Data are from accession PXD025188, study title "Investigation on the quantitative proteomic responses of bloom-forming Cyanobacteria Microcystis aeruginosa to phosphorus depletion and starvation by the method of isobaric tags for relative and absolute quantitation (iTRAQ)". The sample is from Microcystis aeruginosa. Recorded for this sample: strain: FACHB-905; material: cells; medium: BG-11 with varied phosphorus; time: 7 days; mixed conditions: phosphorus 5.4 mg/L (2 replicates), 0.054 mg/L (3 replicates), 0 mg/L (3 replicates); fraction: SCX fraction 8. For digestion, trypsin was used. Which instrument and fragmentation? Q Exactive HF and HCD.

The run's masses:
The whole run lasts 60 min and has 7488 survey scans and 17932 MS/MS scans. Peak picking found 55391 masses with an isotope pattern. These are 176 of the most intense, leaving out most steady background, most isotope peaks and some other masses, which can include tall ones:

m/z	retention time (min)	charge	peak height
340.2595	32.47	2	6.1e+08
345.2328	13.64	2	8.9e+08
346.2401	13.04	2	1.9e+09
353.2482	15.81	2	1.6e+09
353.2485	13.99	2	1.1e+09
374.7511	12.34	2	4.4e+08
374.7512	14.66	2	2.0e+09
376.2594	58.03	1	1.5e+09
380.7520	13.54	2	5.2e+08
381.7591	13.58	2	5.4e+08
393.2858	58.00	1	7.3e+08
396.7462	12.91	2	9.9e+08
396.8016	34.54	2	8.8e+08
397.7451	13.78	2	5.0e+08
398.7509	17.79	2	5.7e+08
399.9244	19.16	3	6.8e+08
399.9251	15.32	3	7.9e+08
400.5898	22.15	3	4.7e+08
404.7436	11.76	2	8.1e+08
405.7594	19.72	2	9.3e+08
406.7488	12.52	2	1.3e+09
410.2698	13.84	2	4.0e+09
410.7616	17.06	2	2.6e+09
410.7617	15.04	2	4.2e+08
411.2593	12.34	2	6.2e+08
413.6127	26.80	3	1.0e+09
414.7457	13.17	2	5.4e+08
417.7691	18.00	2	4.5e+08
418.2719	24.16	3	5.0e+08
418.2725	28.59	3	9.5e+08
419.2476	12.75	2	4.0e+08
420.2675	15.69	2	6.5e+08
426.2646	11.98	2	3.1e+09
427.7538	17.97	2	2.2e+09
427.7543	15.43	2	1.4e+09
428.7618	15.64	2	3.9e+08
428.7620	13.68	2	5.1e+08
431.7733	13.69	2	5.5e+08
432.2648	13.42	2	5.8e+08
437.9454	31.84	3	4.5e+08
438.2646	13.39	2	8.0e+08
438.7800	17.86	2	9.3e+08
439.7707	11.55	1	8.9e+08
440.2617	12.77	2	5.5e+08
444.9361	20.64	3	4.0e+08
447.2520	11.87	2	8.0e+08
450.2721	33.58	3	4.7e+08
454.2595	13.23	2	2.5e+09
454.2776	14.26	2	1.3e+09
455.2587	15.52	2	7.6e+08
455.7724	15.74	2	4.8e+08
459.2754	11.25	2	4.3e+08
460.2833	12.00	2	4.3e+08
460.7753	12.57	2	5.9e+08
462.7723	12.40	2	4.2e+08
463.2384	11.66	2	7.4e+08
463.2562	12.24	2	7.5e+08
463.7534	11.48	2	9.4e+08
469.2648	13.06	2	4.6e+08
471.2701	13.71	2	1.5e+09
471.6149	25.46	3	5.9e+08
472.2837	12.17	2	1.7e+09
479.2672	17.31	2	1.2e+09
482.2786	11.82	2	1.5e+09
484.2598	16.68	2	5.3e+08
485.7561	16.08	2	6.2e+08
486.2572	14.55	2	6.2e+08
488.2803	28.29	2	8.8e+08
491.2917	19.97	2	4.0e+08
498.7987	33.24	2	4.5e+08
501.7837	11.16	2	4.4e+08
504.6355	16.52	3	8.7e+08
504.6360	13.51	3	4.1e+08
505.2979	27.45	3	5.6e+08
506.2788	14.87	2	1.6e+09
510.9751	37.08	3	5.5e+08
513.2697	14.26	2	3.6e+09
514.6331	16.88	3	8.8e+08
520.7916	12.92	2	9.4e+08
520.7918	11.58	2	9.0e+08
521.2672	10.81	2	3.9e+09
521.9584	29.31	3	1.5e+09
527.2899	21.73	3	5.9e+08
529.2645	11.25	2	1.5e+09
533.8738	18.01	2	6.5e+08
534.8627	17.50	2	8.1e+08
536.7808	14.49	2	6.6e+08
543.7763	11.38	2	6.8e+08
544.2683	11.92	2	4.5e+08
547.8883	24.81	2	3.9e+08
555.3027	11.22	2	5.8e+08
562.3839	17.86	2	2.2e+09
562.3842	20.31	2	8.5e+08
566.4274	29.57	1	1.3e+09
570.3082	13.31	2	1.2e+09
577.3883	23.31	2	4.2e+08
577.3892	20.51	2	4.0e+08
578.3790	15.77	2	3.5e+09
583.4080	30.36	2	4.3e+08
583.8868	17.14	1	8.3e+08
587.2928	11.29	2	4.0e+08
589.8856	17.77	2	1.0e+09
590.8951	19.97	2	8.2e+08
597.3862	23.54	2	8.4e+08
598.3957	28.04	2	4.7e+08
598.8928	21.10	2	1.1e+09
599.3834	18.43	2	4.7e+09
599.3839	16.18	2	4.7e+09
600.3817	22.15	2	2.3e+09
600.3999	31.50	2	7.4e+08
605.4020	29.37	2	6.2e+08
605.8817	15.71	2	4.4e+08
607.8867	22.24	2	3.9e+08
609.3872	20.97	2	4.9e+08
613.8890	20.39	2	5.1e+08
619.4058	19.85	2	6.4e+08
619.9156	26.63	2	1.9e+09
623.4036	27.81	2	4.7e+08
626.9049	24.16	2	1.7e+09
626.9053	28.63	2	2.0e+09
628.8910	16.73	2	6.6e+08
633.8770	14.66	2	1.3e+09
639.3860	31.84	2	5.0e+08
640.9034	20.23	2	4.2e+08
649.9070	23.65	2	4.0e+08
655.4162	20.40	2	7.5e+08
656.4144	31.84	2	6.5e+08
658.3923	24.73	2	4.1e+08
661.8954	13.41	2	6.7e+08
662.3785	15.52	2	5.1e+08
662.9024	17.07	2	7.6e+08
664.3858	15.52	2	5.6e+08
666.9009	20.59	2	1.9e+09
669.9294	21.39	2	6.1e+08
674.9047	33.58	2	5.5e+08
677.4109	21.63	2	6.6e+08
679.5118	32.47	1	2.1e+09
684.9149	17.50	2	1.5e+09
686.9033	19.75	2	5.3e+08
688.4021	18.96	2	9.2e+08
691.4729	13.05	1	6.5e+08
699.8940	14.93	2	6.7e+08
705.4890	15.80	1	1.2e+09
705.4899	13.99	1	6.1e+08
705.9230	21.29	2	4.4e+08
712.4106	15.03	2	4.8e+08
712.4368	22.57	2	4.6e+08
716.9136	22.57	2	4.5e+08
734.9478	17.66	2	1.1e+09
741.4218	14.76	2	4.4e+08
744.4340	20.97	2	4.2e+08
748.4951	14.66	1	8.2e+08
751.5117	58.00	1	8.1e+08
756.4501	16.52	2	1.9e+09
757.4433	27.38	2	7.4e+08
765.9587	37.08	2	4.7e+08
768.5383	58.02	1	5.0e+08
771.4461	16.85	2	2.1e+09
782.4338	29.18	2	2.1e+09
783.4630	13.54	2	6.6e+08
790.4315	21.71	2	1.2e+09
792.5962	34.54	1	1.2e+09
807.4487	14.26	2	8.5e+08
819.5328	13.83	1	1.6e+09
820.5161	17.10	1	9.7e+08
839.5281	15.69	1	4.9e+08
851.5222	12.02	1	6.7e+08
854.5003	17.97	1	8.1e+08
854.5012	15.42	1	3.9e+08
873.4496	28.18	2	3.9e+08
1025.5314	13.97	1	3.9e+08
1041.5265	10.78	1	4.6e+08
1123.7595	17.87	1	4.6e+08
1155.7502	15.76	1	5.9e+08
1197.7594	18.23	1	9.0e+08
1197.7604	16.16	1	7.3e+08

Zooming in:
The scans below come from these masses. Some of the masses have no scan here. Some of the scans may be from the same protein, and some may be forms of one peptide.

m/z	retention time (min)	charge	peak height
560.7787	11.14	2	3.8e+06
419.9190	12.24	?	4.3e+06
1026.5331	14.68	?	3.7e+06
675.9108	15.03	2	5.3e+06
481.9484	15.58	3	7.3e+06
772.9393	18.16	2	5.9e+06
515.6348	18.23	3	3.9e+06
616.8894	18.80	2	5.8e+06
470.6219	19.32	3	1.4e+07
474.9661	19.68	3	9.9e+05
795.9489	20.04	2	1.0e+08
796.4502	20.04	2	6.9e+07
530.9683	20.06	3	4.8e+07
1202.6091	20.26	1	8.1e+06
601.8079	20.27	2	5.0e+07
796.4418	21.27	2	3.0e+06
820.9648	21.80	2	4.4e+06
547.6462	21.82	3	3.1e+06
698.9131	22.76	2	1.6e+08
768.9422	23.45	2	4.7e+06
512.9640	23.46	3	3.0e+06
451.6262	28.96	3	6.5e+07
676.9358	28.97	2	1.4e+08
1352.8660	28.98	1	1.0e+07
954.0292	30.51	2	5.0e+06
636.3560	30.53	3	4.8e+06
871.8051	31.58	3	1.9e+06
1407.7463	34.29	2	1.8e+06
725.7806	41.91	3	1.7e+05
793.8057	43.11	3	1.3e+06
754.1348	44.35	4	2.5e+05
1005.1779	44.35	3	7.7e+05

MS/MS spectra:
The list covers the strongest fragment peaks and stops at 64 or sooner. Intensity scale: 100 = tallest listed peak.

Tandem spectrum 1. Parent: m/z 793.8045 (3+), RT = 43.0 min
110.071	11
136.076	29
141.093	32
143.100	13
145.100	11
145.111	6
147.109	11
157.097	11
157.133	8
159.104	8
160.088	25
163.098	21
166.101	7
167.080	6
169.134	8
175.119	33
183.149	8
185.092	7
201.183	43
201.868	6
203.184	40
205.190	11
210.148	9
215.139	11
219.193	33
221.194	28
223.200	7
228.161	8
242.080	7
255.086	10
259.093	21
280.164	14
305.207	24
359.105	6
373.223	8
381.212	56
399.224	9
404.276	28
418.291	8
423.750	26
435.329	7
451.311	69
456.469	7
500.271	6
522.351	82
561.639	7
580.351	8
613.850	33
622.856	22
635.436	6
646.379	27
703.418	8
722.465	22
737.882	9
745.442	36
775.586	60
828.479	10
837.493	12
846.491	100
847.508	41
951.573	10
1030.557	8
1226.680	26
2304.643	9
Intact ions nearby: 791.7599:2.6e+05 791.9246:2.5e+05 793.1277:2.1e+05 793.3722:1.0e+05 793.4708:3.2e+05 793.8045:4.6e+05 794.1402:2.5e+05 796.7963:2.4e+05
ID: (+304.21)-VNQVTPSLTLAIDSLAK(+304.21) selected as M+1
Estimated confidence: 99%
Protein: Aminotransferase (aspC, B0JMS6)
Labelled peaks: cleaved tag = 305.207 | b1 = 404.276 | y1 = 451.311 | y2 = 522.351 | y3 = 635.436 | b3 = 646.379 | y4 = 722.465 | b4 = 745.442 | b5-H2O = 828.479 | y5 = 837.493 | b5 = 846.491 | b7 = 1030.557 | b9-H2O = 1226.680

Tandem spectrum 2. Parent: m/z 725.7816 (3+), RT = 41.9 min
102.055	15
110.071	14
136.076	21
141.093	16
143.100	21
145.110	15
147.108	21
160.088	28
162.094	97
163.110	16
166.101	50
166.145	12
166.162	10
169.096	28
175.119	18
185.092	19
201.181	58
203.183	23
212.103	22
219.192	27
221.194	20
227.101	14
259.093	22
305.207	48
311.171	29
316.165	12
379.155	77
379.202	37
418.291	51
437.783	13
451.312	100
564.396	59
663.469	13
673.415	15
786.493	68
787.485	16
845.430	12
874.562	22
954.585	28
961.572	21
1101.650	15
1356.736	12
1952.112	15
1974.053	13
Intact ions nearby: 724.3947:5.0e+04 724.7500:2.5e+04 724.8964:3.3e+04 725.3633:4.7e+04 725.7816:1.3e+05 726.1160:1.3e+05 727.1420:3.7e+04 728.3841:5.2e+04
ID: (+304.21)-LGPTLPAFISPNVLK(+304.21)
Estimated confidence: 99%
Protein: Hydroxylamine reductase (hcp, B0JIR2)
Labelled peaks: cleaved tag = 305.207 | internal PNV = 311.171 | internal PAF = 316.165 | b1 = 418.291 | y5 2+ = 437.783 | y1 = 451.312 | y2 = 564.396 | y3 = 663.469 | b4 = 673.415 | b5 = 786.493 | y5 = 874.562 | b7 = 954.585 | y6 = 961.572 | b8 = 1101.650

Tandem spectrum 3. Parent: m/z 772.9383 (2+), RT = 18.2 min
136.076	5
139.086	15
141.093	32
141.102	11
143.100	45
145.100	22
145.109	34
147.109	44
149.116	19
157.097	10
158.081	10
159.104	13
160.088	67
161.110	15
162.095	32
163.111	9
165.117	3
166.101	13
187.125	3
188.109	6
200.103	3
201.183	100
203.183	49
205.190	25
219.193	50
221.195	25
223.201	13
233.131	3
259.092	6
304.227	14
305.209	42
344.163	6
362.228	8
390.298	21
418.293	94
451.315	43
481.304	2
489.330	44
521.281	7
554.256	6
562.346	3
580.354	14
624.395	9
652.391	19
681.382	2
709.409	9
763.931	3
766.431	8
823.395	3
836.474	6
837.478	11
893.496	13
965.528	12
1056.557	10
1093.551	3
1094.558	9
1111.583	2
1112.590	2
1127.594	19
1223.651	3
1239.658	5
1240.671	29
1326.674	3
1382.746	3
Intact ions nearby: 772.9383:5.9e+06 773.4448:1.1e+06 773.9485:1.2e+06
ID: (+304.21)-IAYGGAQEK(+304.21)
Estimated confidence: 90%
Protein: Glutamate-1-semialdehyde 2,1-aminomutase (hemL, B0JPW6)
Labelled peaks: immonium Y = 136.076 | cleaved tag = 305.209 | a1 = 390.298 | b1 = 418.293 | y1 = 451.315 | b2 = 489.330 | y2-H2O = 562.346 | y2 = 580.354 | a3 = 624.395 | b3 = 652.391 | b4 = 709.409 | precursor-H2O 2+ = 763.931 | b5 = 766.431 | y5 = 836.474 | b6 = 837.478 | y6 = 893.496 | b7 = 965.528 | y7 = 1056.557 | b8 = 1094.558 | y8 = 1127.594

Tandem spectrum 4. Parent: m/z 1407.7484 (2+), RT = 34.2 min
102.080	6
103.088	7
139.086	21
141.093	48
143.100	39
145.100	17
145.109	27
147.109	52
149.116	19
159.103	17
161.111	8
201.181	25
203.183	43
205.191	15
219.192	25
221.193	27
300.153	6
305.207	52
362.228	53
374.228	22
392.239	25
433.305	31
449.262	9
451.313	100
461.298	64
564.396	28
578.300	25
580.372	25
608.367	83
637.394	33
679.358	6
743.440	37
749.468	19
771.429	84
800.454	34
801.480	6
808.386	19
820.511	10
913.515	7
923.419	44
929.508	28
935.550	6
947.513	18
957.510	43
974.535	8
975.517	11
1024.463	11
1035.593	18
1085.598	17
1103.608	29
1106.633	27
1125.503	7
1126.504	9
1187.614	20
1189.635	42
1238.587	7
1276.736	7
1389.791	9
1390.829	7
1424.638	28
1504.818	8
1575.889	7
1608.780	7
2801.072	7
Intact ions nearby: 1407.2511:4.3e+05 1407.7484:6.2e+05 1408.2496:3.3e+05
ID: (+304.21)-SGETEDTTIADLAVATNAGQIK(+304.21) selected as M+1
Estimated confidence: 99%
Protein: Enolase (eno, B0JMP6)
Labelled peaks: internal IAD = 300.153 | cleaved tag = 305.207 | b1 = 392.239 | y1-H2O = 433.305 | b2 = 449.262 | y1 = 451.313 | y2 = 564.396 | b3 = 578.300 | b4 = 679.358 | y4 = 749.468 | b5 = 808.386 | y5 = 820.511 | b6 = 923.419 | b7 = 1024.463 | y7 = 1035.593 | y8 = 1106.633 | b8 = 1125.503 | b8 isotope = 1126.504 | b9 = 1238.587 | y10 = 1276.736 | b11 = 1424.638 | y13 = 1575.889 | b13 = 1608.780

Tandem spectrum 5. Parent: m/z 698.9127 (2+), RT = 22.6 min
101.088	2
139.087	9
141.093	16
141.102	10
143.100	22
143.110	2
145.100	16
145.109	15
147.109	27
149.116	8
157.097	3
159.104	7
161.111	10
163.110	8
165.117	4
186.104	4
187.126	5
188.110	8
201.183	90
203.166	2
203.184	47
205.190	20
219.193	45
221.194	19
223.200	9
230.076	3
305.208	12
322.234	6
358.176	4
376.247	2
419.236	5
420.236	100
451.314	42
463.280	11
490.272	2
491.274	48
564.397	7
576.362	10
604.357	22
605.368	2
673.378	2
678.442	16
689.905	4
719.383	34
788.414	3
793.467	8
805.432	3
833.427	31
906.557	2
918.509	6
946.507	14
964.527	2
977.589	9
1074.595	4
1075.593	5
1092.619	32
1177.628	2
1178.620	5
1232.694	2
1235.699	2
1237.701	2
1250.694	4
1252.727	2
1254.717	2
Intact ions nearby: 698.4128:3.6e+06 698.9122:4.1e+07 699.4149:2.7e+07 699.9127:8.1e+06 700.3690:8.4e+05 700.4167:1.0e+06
ID: (+304.21)-DAIDNLK(+304.21)
Estimated confidence: 95%
Protein: Phycobilisome core component (apcF, B0JFY1)
Labelled peaks: internal DN = 230.076 | cleaved tag = 305.208 | b1 = 420.236 | y1 = 451.314 | a2 = 463.280 | b2 = 491.274 | y2 = 564.397 | a3 = 576.362 | b3 = 604.357 | y3 = 678.442 | precursor-H2O 2+ = 689.905 | b4 = 719.383 | y4 = 793.467 | a5 = 805.432 | b5 = 833.427 | y5 = 906.557 | a6 = 918.509 | b6 = 946.507 | y6 = 977.589

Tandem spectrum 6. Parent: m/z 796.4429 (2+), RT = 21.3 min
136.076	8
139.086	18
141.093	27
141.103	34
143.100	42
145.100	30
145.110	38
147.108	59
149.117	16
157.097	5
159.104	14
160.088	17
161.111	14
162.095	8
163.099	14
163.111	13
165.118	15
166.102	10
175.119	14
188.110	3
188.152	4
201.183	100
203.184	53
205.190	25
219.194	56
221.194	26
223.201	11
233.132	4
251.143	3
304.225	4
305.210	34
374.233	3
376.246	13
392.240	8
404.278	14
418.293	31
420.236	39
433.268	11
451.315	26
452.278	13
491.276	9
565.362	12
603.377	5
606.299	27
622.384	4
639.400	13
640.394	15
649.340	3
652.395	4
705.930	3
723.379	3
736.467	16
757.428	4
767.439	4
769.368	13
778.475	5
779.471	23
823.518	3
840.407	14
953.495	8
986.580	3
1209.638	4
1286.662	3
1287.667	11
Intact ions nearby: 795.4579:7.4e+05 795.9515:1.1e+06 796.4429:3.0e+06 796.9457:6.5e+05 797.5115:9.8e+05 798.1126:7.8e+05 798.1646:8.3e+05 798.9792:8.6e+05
ID: (+304.21)-DAN(+0.98)YALSTK(+304.21)
Estimated confidence: 99%
Protein: peptidylprolyl isomerase (MAE_13090, B0JTU3)
Labelled peaks: immonium Y = 136.076 | cleaved tag = 305.210 | a1 = 392.240 | b1 = 420.236 | y1 = 451.315 | b2 = 491.276 | b3 = 606.299 | y3 = 639.400 | b4 = 769.368 | y5 = 823.518 | b5 = 840.407 | b6 = 953.495 | y6 = 986.580

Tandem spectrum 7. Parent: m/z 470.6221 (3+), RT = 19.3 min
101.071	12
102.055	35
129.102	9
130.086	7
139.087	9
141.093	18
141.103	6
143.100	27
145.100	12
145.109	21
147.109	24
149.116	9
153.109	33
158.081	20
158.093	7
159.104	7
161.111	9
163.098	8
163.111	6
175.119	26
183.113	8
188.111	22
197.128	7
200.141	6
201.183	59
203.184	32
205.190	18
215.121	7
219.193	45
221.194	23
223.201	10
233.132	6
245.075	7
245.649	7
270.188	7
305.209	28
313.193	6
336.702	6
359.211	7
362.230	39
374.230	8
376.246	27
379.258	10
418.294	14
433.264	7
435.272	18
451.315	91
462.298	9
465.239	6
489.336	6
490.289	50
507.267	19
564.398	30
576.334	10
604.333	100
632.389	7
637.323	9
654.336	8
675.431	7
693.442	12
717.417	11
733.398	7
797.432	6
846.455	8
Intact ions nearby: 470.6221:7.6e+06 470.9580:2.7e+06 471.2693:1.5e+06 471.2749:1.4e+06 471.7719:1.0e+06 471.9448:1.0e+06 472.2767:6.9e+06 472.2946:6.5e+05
ID: (+304.21)-GQNIELK(+304.21)
Estimated confidence: 95%
Protein: Asparagine--tRNA ligase (asnS, B0JN99) (or a close relative)
Labelled peaks: immonium Q = 101.071 | immonium E = 102.055 | cleaved tag = 305.209 | b1 = 362.230 | y1 = 451.315 | a2 = 462.298 | b2 = 490.289 | y2 = 564.398 | a3 = 576.334 | b3 = 604.333 | y3-H2O = 675.431 | y3 = 693.442 | b4 = 717.417 | b5 = 846.455

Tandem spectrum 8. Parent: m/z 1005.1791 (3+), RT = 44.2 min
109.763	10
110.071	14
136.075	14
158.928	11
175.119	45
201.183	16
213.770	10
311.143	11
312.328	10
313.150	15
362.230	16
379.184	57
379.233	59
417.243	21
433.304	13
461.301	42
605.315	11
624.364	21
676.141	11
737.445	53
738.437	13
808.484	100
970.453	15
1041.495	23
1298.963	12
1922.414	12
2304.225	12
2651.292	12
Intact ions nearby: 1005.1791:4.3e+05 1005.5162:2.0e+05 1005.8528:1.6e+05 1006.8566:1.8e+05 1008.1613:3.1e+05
ID: (+304.21)-GVYLAPSQFEAGFTSLAHTEADIER
Estimated confidence: 90%
Protein: Glutamate-1-semialdehyde 2,1-aminomutase (hemL, B0JPW6)
Labelled peaks: immonium H = 110.071 | immonium Y = 136.075 | y1 = 175.119 | internal PSQ = 313.150 | b1 = 362.230 | y3 = 417.243 | a2 = 433.304 | b2 = 461.301 | b3 = 624.364 | b4 = 737.445 | b5 = 808.484 | y8 = 970.453 | y9 = 1041.495

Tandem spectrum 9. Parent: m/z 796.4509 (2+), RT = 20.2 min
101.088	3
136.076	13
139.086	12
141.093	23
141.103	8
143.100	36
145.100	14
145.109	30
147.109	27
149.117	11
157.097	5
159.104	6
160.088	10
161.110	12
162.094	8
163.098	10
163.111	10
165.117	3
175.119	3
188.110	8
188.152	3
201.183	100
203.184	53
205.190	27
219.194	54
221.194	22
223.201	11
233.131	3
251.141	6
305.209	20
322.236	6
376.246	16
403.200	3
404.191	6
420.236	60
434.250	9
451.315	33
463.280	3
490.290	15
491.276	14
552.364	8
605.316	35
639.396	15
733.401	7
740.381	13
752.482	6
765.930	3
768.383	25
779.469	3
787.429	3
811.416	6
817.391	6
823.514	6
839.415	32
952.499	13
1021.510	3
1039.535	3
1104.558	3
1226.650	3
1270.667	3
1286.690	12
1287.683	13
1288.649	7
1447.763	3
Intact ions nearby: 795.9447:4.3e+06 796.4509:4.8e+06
ID: (+304.21)-DANYALSTK(+304.21) selected as M+1
Estimated confidence: 99%
Protein: peptidylprolyl isomerase (MAE_13090, B0JTU3)
Labelled peaks: immonium Y = 136.076 | cleaved tag = 305.209 | b1 = 420.236 | y1 = 451.315 | a2 = 463.280 | b2 = 491.276 | y2 = 552.364 | b3 = 605.316 | y3 = 639.396 | a4 = 740.381 | y4 = 752.482 | b4 = 768.383 | precursor-NH3 2+ = 787.429 | a5 = 811.416 | y5 = 823.514 | b5 = 839.415 | b6 = 952.499 | b7-H2O = 1021.510 | b7 = 1039.535

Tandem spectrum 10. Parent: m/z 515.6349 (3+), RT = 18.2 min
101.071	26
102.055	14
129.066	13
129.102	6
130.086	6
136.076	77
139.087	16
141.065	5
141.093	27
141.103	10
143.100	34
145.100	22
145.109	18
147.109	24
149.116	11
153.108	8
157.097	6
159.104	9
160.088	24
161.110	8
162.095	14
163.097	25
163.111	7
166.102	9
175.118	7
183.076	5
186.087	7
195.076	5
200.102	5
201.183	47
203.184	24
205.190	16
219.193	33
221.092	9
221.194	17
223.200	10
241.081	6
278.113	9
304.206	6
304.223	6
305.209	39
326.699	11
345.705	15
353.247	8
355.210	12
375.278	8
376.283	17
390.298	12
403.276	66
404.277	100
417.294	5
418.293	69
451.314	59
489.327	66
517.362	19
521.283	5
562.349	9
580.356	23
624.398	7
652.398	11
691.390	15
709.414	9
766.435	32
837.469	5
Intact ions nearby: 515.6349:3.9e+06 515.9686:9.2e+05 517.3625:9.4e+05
The same neutral mass as scan 3, in a different charge state and at about the same time. Recurring here: scan 3's b1, b2, b3, b4, b5, b6, y1 and y2.
ID: (+304.21)-IAYGGAQEK(+304.21)
Estimated confidence: 99%
Protein: Glutamate-1-semialdehyde 2,1-aminomutase (hemL, B0JPW6)
Labelled peaks: immonium Q = 101.071 | immonium E = 102.055 | immonium Y = 136.076 | internal GGA = 186.087 | internal YGG = 278.113 | cleaved tag = 305.209 | y3-H2O 2+ = 345.705 | a1 = 390.298 | b1 = 418.293 | y1 = 451.314 | b2 = 489.327 | y2-H2O = 562.349 | y2 = 580.356 | a3 = 624.398 | b3 = 652.398 | y3-NH3 = 691.390 | b4 = 709.414 | b5 = 766.435 | b6 = 837.469

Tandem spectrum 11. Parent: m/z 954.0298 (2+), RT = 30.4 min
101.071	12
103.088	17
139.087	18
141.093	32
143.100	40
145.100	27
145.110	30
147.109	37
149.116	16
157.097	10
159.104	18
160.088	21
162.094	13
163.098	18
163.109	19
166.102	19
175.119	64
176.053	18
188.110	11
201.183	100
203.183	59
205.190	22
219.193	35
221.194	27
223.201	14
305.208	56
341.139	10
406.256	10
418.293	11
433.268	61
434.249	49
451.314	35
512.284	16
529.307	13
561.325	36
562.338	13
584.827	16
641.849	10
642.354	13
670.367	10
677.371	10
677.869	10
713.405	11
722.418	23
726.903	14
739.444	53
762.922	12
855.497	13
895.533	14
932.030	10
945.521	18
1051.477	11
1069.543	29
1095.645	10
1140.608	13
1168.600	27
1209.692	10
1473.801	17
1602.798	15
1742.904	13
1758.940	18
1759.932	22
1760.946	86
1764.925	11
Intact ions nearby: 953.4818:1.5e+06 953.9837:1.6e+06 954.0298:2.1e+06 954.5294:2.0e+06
ID: (+304.21)-ETYNSLGVPIGPTVR
Estimated confidence: 99%
Protein: Phycobilisome core component (apcF, B0JFY1)
Labelled peaks: y1 = 175.119 | a1 = 406.256 | b1 = 434.249 | y5-NH3 = 512.284 | y5 = 529.307 | a3 = 670.367 | y13-H2O 2+ = 677.869 | y7-NH3 = 722.418 | y7 = 739.444 | y9 = 895.533 | precursor-NH3 2+ = 945.521 | b7 = 1069.543 | y11 = 1095.645 | b8 = 1168.600 | y12 = 1209.692 | y14 = 1473.801

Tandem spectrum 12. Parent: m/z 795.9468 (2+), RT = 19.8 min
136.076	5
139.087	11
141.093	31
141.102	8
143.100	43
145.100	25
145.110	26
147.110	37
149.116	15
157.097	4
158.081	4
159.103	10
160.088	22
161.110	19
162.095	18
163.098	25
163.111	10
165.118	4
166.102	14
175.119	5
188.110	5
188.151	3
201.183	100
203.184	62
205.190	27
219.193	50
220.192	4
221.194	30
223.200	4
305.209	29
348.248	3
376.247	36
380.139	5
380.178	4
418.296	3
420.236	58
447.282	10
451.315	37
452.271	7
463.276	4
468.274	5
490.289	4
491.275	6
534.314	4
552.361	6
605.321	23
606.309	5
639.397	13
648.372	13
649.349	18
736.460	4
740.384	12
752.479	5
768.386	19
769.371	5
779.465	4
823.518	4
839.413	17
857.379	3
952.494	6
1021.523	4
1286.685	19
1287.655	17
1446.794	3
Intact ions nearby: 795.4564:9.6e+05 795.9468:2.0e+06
Compared with scan 6, this peptide measures about 0.99 Da lighter. Shared peaks include scan 6's b1, b2, y1, y3 and y5. Shifted by that mass: that scan's b3 to 605.321, b4 to 768.386, b5 to 839.413, b6 to 952.494.
ID: (+304.21)-DANYALSTK(+304.21)
Estimated confidence: 99%
Protein: peptidylprolyl isomerase (MAE_13090, B0JTU3)
Labelled peaks: immonium Y = 136.076 | cleaved tag = 305.209 | b1 = 420.236 | y1 = 451.315 | a2 = 463.276 | b2 = 491.275 | y2 = 552.361 | b3 = 605.321 | y3 = 639.397 | a4 = 740.384 | y4 = 752.479 | b4 = 768.386 | y5 = 823.518 | b5 = 839.413 | b6 = 952.494 | b7-H2O = 1021.523

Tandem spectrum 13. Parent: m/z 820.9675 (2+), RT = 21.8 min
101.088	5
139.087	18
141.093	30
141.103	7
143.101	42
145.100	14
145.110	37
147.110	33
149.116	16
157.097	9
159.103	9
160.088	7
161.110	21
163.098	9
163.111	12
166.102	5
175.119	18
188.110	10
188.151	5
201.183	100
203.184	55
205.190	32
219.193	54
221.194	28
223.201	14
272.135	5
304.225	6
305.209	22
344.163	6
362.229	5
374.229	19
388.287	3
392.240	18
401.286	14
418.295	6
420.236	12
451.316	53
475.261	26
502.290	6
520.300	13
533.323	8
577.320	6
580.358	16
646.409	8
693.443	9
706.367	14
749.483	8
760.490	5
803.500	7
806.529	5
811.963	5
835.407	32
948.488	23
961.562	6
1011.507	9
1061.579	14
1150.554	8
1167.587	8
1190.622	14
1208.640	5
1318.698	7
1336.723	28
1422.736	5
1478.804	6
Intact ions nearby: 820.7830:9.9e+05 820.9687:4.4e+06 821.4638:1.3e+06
ID: (+304.21)-SQGEELIEK(+304.21)
Estimated confidence: 98%
Protein: peptidylprolyl isomerase (MAE_13090, B0JTU3)
Labelled peaks: cleaved tag = 305.209 | b1 = 392.240 | y1 = 451.316 | b2-H2O = 502.290 | b2 = 520.300 | b3 = 577.320 | y2 = 580.358 | y3 = 693.443 | b4 = 706.367 | y4 = 806.529 | precursor-H2O 2+ = 811.963 | b5 = 835.407 | b6 = 948.488 | b7 = 1061.579 | b8 = 1190.622

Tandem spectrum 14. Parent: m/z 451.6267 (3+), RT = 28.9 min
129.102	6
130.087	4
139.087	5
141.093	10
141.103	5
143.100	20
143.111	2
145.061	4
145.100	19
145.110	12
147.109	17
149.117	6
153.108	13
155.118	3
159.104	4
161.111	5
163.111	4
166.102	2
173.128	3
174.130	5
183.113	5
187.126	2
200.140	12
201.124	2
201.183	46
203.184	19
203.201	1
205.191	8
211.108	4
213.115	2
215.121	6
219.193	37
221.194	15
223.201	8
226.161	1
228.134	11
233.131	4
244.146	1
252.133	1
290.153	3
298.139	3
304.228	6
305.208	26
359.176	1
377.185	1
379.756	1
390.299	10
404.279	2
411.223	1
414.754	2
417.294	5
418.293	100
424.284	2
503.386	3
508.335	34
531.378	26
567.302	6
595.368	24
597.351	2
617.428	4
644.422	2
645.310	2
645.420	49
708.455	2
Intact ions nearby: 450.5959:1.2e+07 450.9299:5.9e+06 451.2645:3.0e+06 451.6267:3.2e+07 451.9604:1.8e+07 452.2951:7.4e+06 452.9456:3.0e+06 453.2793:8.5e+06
ID: (+304.21)-LINLSGK(+304.21)
Estimated confidence: 98%
Protein: Photosystem II CP43 reaction center protein (psbC, B0JR68)
Labelled peaks: y1 2+ = 226.161 | cleaved tag = 305.208 | a1 = 390.299 | b1 = 418.293 | a2 = 503.386 | y2 = 508.335 | b2 = 531.378 | y3 = 595.368 | a3 = 617.428 | b3 = 645.420 | y4 = 708.455

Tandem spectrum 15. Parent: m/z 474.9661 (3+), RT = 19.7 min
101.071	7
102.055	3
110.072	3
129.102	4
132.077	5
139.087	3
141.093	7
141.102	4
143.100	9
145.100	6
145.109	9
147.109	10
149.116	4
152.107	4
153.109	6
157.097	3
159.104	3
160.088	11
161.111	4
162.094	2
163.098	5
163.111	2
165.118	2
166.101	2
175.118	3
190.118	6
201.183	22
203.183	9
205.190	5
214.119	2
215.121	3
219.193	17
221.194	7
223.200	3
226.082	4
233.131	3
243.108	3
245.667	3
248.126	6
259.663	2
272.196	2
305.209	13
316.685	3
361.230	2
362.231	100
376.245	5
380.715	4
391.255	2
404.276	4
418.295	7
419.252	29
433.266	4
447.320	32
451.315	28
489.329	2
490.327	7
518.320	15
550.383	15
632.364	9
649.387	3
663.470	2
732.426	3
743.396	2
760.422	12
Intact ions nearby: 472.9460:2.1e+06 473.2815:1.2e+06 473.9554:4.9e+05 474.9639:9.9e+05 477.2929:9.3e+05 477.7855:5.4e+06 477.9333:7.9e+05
ID: (+304.21)-GGVNQLVK(+304.21)
Estimated confidence: 98%
Protein: 3-oxoacyl-[acyl-carrier-protein] reductase like (MAE_56510, B0JHR1)
Labelled peaks: immonium Q = 101.071 | internal GV-CO = 129.102 | internal GV = 157.097 | internal VN = 214.119 | internal NQ = 243.108 | cleaved tag = 305.209 | b1 = 362.231 | a2 = 391.255 | b2 = 419.252 | y1 = 451.315 | a3 = 490.327 | b3 = 518.320 | y2 = 550.383 | b4 = 632.364 | y3 = 663.470 | a5 = 732.426 | b5-NH3 = 743.396 | b5 = 760.422

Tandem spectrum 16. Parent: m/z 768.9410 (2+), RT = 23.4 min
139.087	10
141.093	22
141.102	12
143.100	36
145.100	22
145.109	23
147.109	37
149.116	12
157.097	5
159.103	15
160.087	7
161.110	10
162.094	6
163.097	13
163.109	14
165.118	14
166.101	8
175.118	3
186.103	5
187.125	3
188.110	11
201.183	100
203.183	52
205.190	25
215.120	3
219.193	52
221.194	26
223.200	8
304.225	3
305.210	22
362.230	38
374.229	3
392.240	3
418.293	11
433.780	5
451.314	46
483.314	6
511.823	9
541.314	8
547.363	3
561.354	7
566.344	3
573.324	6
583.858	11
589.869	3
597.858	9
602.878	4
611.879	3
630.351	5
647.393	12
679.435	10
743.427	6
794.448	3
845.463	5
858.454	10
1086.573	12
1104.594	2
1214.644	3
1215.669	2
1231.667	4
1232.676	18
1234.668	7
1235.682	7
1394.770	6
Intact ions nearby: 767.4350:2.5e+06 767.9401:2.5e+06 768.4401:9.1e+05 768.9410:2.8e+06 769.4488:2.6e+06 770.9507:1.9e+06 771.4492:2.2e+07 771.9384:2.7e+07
ID: (+304.21)-GPNGLDLDK(+304.21)
Estimated confidence: 99%
Protein: Photosystem II CP43 reaction center protein (psbC, B0JR68)
Labelled peaks: cleaved tag = 305.210 | b1 = 362.230 | y1 = 451.314 | y2 = 566.344 | b3 = 573.324 | b4 = 630.351 | b5 = 743.427 | y4 = 794.448 | b6 = 858.454 | b8 = 1086.573

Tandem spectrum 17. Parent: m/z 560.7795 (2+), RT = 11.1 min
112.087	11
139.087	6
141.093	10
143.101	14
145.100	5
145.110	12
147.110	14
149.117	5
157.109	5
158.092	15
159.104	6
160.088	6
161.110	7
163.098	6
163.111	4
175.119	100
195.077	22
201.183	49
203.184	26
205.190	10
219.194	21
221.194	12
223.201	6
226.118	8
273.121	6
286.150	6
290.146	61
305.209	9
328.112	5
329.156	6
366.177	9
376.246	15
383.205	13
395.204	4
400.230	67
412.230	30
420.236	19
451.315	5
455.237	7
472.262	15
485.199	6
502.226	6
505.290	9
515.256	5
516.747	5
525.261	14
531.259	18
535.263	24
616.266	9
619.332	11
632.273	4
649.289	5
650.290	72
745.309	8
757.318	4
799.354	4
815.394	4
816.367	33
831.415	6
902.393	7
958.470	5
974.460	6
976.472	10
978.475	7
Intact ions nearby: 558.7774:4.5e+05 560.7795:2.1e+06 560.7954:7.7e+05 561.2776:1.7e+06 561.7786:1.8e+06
ID: (+304.21)-AENPDDR
Estimated confidence: 95%
Protein: Uncharacterized protein (MAE_30690, B0JKV2)
Labelled peaks: immonium R-NH3 = 112.087 | y1-H2O = 157.109 | y1-NH3 = 158.092 | y1 = 175.119 | y2-NH3 = 273.121 | y2 = 290.146 | internal PDD = 328.112 | b1 = 376.246 | y4-NH3 = 485.199 | y4 = 502.226 | b2 = 505.290 | y5 = 616.266 | b3 = 619.332 | y6 = 745.309 | b5 = 831.415

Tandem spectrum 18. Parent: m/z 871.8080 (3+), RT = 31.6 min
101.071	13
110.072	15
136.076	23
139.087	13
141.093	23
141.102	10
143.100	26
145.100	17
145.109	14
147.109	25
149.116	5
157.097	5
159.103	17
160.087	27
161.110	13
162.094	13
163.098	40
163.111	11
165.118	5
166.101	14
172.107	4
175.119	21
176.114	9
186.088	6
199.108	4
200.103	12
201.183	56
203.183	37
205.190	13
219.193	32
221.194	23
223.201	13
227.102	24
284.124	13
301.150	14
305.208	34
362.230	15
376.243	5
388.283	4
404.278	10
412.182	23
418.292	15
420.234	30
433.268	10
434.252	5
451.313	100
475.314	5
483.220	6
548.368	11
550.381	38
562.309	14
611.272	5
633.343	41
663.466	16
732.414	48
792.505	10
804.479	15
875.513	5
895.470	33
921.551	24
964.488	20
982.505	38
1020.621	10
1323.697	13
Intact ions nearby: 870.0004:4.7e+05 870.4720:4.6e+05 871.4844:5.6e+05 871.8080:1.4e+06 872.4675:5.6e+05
ID: (+304.21)-GAEAVYSPEGQAQVEELVK(+304.21) selected as M+1
Estimated confidence: 98%
Protein: LL-diaminopimelate aminotransferase (dapL, B0JUM0)
Labelled peaks: immonium Q = 101.071 | immonium Y = 136.076 | internal PEG = 284.124 | cleaved tag = 305.208 | b1 = 362.230 | internal PEGQ = 412.182 | b2 = 433.268 | y1 = 451.313 | y2 = 550.381 | b3 = 562.309 | internal PEGQAQ = 611.272 | b4 = 633.343 | y3 = 663.466 | b5 = 732.414 | y4 = 792.505 | b6 = 895.470 | y5 = 921.551 | b7-H2O = 964.488 | b7 = 982.505 | y6 = 1020.621

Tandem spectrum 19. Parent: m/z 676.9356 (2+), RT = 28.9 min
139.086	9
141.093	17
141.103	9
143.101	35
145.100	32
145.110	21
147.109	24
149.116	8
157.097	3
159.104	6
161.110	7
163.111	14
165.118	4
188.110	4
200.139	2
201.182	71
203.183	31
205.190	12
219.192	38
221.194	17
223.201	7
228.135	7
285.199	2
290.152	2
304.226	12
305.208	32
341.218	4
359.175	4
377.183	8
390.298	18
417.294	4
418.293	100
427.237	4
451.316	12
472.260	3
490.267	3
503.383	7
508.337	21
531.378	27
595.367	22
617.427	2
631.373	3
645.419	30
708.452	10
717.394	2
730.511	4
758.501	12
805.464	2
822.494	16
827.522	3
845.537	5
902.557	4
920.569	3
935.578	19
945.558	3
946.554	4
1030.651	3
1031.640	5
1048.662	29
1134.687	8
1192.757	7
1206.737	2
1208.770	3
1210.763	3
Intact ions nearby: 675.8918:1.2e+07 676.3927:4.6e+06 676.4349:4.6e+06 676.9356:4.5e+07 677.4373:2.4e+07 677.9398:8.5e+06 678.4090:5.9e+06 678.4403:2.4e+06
Same neutral mass as scan 14, in a different charge state and at about the same time. The peaks in common include that scan's b1, b2, b3, y2, y3 and y4.
ID: (+304.21)-LINLSGK(+304.21)
Estimated confidence: 99%
Protein: Photosystem II CP43 reaction center protein (psbC, B0JR68)
Labelled peaks: cleaved tag = 305.208 | internal INL = 341.218 | a1 = 390.298 | b1 = 418.293 | y1 = 451.316 | a2 = 503.383 | y2 = 508.337 | b2 = 531.378 | y3 = 595.367 | a3 = 617.427 | b3 = 645.419 | y4 = 708.452 | a4 = 730.511 | b4 = 758.501 | y5-NH3 = 805.464 | y5 = 822.494 | b5-H2O = 827.522 | b5 = 845.537 | b6 = 902.557 | y6 = 935.578

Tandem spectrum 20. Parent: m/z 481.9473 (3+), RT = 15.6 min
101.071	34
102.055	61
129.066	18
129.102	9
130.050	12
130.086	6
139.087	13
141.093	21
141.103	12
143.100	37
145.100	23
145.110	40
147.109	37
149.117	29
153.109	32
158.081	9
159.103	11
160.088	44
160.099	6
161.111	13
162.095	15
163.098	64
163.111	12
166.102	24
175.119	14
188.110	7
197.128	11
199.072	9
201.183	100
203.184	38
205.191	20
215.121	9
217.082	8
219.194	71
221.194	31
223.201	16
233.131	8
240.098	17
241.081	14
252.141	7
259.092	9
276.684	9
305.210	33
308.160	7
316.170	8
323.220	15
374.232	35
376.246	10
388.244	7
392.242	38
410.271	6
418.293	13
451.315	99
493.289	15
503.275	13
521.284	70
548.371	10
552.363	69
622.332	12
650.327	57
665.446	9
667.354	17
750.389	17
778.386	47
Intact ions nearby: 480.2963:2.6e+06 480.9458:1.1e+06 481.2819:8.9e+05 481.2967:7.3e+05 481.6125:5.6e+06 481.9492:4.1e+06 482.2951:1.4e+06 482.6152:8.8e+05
ID: (+304.21)-SEEQLTK(+304.21) selected as M+1
Estimated confidence: 99%
Protein: Uncharacterized protein (MAE_25210, B0JHJ1)
Labelled peaks: immonium Q = 101.071 | immonium E = 102.055 | y2 2+ = 276.684 | cleaved tag = 305.210 | b1 = 392.242 | y1 = 451.315 | a2 = 493.289 | b2-H2O = 503.275 | b2 = 521.284 | y2 = 552.363 | a3 = 622.332 | b3 = 650.327 | y3 = 665.446 | a4 = 750.389 | b4 = 778.386

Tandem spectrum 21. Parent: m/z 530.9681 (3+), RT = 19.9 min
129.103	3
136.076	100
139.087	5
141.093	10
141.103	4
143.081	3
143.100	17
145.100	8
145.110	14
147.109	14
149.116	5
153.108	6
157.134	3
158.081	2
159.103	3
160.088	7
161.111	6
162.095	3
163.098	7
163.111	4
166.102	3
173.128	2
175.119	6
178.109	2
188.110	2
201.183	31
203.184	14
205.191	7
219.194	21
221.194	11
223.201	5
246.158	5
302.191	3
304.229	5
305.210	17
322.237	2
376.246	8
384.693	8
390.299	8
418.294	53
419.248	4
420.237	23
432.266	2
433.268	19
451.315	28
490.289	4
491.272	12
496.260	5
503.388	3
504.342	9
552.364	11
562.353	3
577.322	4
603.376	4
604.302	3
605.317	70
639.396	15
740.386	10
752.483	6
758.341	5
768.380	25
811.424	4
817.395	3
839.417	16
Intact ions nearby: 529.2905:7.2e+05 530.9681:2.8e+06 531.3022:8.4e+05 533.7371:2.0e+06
The same neutral mass as scan 12, in a different charge state and at about the same time. Recurring here: that scan's b2, b3, b4, b5, y1, y2, y3 and y4.
ID: (+304.21)-DANYALSTK(+304.21)
Estimated confidence: 99%
Protein: peptidylprolyl isomerase (MAE_13090, B0JTU3)
Labelled peaks: immonium Y = 136.076 | cleaved tag = 305.210 | b1 = 420.237 | y1 = 451.315 | b2 = 491.272 | y2 = 552.364 | a3 = 577.322 | b3 = 605.317 | y3 = 639.396 | a4 = 740.386 | y4 = 752.483 | b4 = 768.380 | a5 = 811.424 | b5 = 839.417

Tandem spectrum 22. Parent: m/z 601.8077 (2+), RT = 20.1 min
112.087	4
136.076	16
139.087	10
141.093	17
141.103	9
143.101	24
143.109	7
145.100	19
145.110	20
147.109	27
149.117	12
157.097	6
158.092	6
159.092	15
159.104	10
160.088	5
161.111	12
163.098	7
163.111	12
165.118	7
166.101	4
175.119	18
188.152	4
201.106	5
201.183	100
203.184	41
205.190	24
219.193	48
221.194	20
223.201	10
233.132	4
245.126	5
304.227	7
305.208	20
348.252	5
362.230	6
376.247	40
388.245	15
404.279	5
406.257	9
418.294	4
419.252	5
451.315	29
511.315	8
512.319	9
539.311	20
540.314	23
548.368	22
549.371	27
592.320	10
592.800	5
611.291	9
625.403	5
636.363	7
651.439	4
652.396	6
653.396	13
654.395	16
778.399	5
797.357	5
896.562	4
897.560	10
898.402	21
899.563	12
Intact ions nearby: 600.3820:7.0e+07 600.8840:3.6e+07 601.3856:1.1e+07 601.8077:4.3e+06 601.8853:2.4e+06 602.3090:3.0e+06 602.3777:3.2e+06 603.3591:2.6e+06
ID: (+304.21)-TGEWYSR
Estimated confidence: 85%
Protein: Glutamine synthetase (glnA, B0JXC2)
Labelled peaks: immonium R-NH3 = 112.087 | immonium Y = 136.076 | y1-NH3 = 158.092 | immonium W = 159.092 | y1 = 175.119 | y2-NH3 = 245.126 | b1 = 406.257 | b3 = 592.320 | precursor-H2O 2+ = 592.800 | y4 = 611.291 | b4 = 778.399 | y6 = 797.357

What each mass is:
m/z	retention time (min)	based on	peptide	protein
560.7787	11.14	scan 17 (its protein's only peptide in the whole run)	(+304.21)-AENPDDR	Uncharacterized protein (B0JKV2) (rests on one peptide)
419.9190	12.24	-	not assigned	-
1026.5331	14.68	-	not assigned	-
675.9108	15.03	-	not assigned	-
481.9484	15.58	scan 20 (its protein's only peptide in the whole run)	(+304.21)-SEEQLTK(+304.21) selected as M+1	Uncharacterized protein (B0JHJ1) (rests on one peptide)
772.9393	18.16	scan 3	(+304.21)-IAYGGAQEK(+304.21)	hemL
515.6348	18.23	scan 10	(+304.21)-IAYGGAQEK(+304.21)	hemL
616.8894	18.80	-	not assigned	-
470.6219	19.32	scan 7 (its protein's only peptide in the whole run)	(+304.21)-GQNIELK(+304.21)	asnS (or a close relative) (rests on one peptide)
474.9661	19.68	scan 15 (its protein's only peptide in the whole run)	(+304.21)-GGVNQLVK(+304.21)	3-oxoacyl-[acyl-carrier-protein] reductase like (B0JHR1) (rests on one peptide)
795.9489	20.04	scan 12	(+304.21)-DANYALSTK(+304.21)	peptidylprolyl isomerase (B0JTU3)
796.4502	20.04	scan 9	(+304.21)-DANYALSTK(+304.21) selected as M+1	peptidylprolyl isomerase (B0JTU3)
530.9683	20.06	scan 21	(+304.21)-DANYALSTK(+304.21)	peptidylprolyl isomerase (B0JTU3)
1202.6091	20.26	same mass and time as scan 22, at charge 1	(+304.21)-TGEWYSR	glnA
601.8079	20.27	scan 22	(+304.21)-TGEWYSR	glnA
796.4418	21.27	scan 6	(+304.21)-DAN(+0.98)YALSTK(+304.21)	peptidylprolyl isomerase (B0JTU3)
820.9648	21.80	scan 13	(+304.21)-SQGEELIEK(+304.21)	peptidylprolyl isomerase (B0JTU3)
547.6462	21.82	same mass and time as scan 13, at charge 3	(+304.21)-SQGEELIEK(+304.21)	peptidylprolyl isomerase (B0JTU3)
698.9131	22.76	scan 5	(+304.21)-DAIDNLK(+304.21)	apcF
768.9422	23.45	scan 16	(+304.21)-GPNGLDLDK(+304.21)	psbC
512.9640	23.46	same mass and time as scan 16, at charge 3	(+304.21)-GPNGLDLDK(+304.21)	psbC
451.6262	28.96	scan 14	(+304.21)-LINLSGK(+304.21)	psbC
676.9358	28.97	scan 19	(+304.21)-LINLSGK(+304.21)	psbC
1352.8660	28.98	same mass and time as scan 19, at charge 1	(+304.21)-LINLSGK(+304.21)	psbC
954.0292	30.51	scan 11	(+304.21)-ETYNSLGVPIGPTVR	apcF
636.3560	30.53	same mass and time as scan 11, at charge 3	(+304.21)-ETYNSLGVPIGPTVR	apcF
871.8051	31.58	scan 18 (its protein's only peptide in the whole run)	(+304.21)-GAEAVYSPEGQAQVEELVK(+304.21) selected as M+1	dapL (rests on one peptide)
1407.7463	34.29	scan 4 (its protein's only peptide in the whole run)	(+304.21)-SGETEDTTIADLAVATNAGQIK(+304.21) selected as M+1	eno (rests on one peptide)
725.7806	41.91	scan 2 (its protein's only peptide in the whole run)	(+304.21)-LGPTLPAFISPNVLK(+304.21)	hcp (rests on one peptide)
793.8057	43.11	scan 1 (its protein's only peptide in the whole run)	(+304.21)-VNQVTPSLTLAIDSLAK(+304.21) selected as M+1	aspC (rests on one peptide)
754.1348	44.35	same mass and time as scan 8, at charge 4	(+304.21)-GVYLAPSQFEAGFTSLAHTEADIER	hemL
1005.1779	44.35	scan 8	(+304.21)-GVYLAPSQFEAGFTSLAHTEADIER	hemL

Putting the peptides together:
- Scans 3, 8 and 10: 2 peptides of Glutamate-1-semialdehyde 2,1-aminomutase (hemL, B0JPW6). These scans cover residues 253-261 and 397-421 of its 433 residues.
- Scans 5 and 11: 2 peptides of Phycobilisome core component (apcF, B0JFY1). These scans cover residues 22-28 and 115-129 of its 169 residues.
- Scans 6, 9, 12, 13 and 21: 2 peptides of peptidylprolyl isomerase (MAE_13090, B0JTU3). These scans cover residues 96-104 and 118-126 of its 372 residues.
- Scans 14, 16 and 19: 2 peptides of Photosystem II CP43 reaction center protein (psbC, B0JR68). These scans cover residues 29-35 and 358-366 of its 460 residues.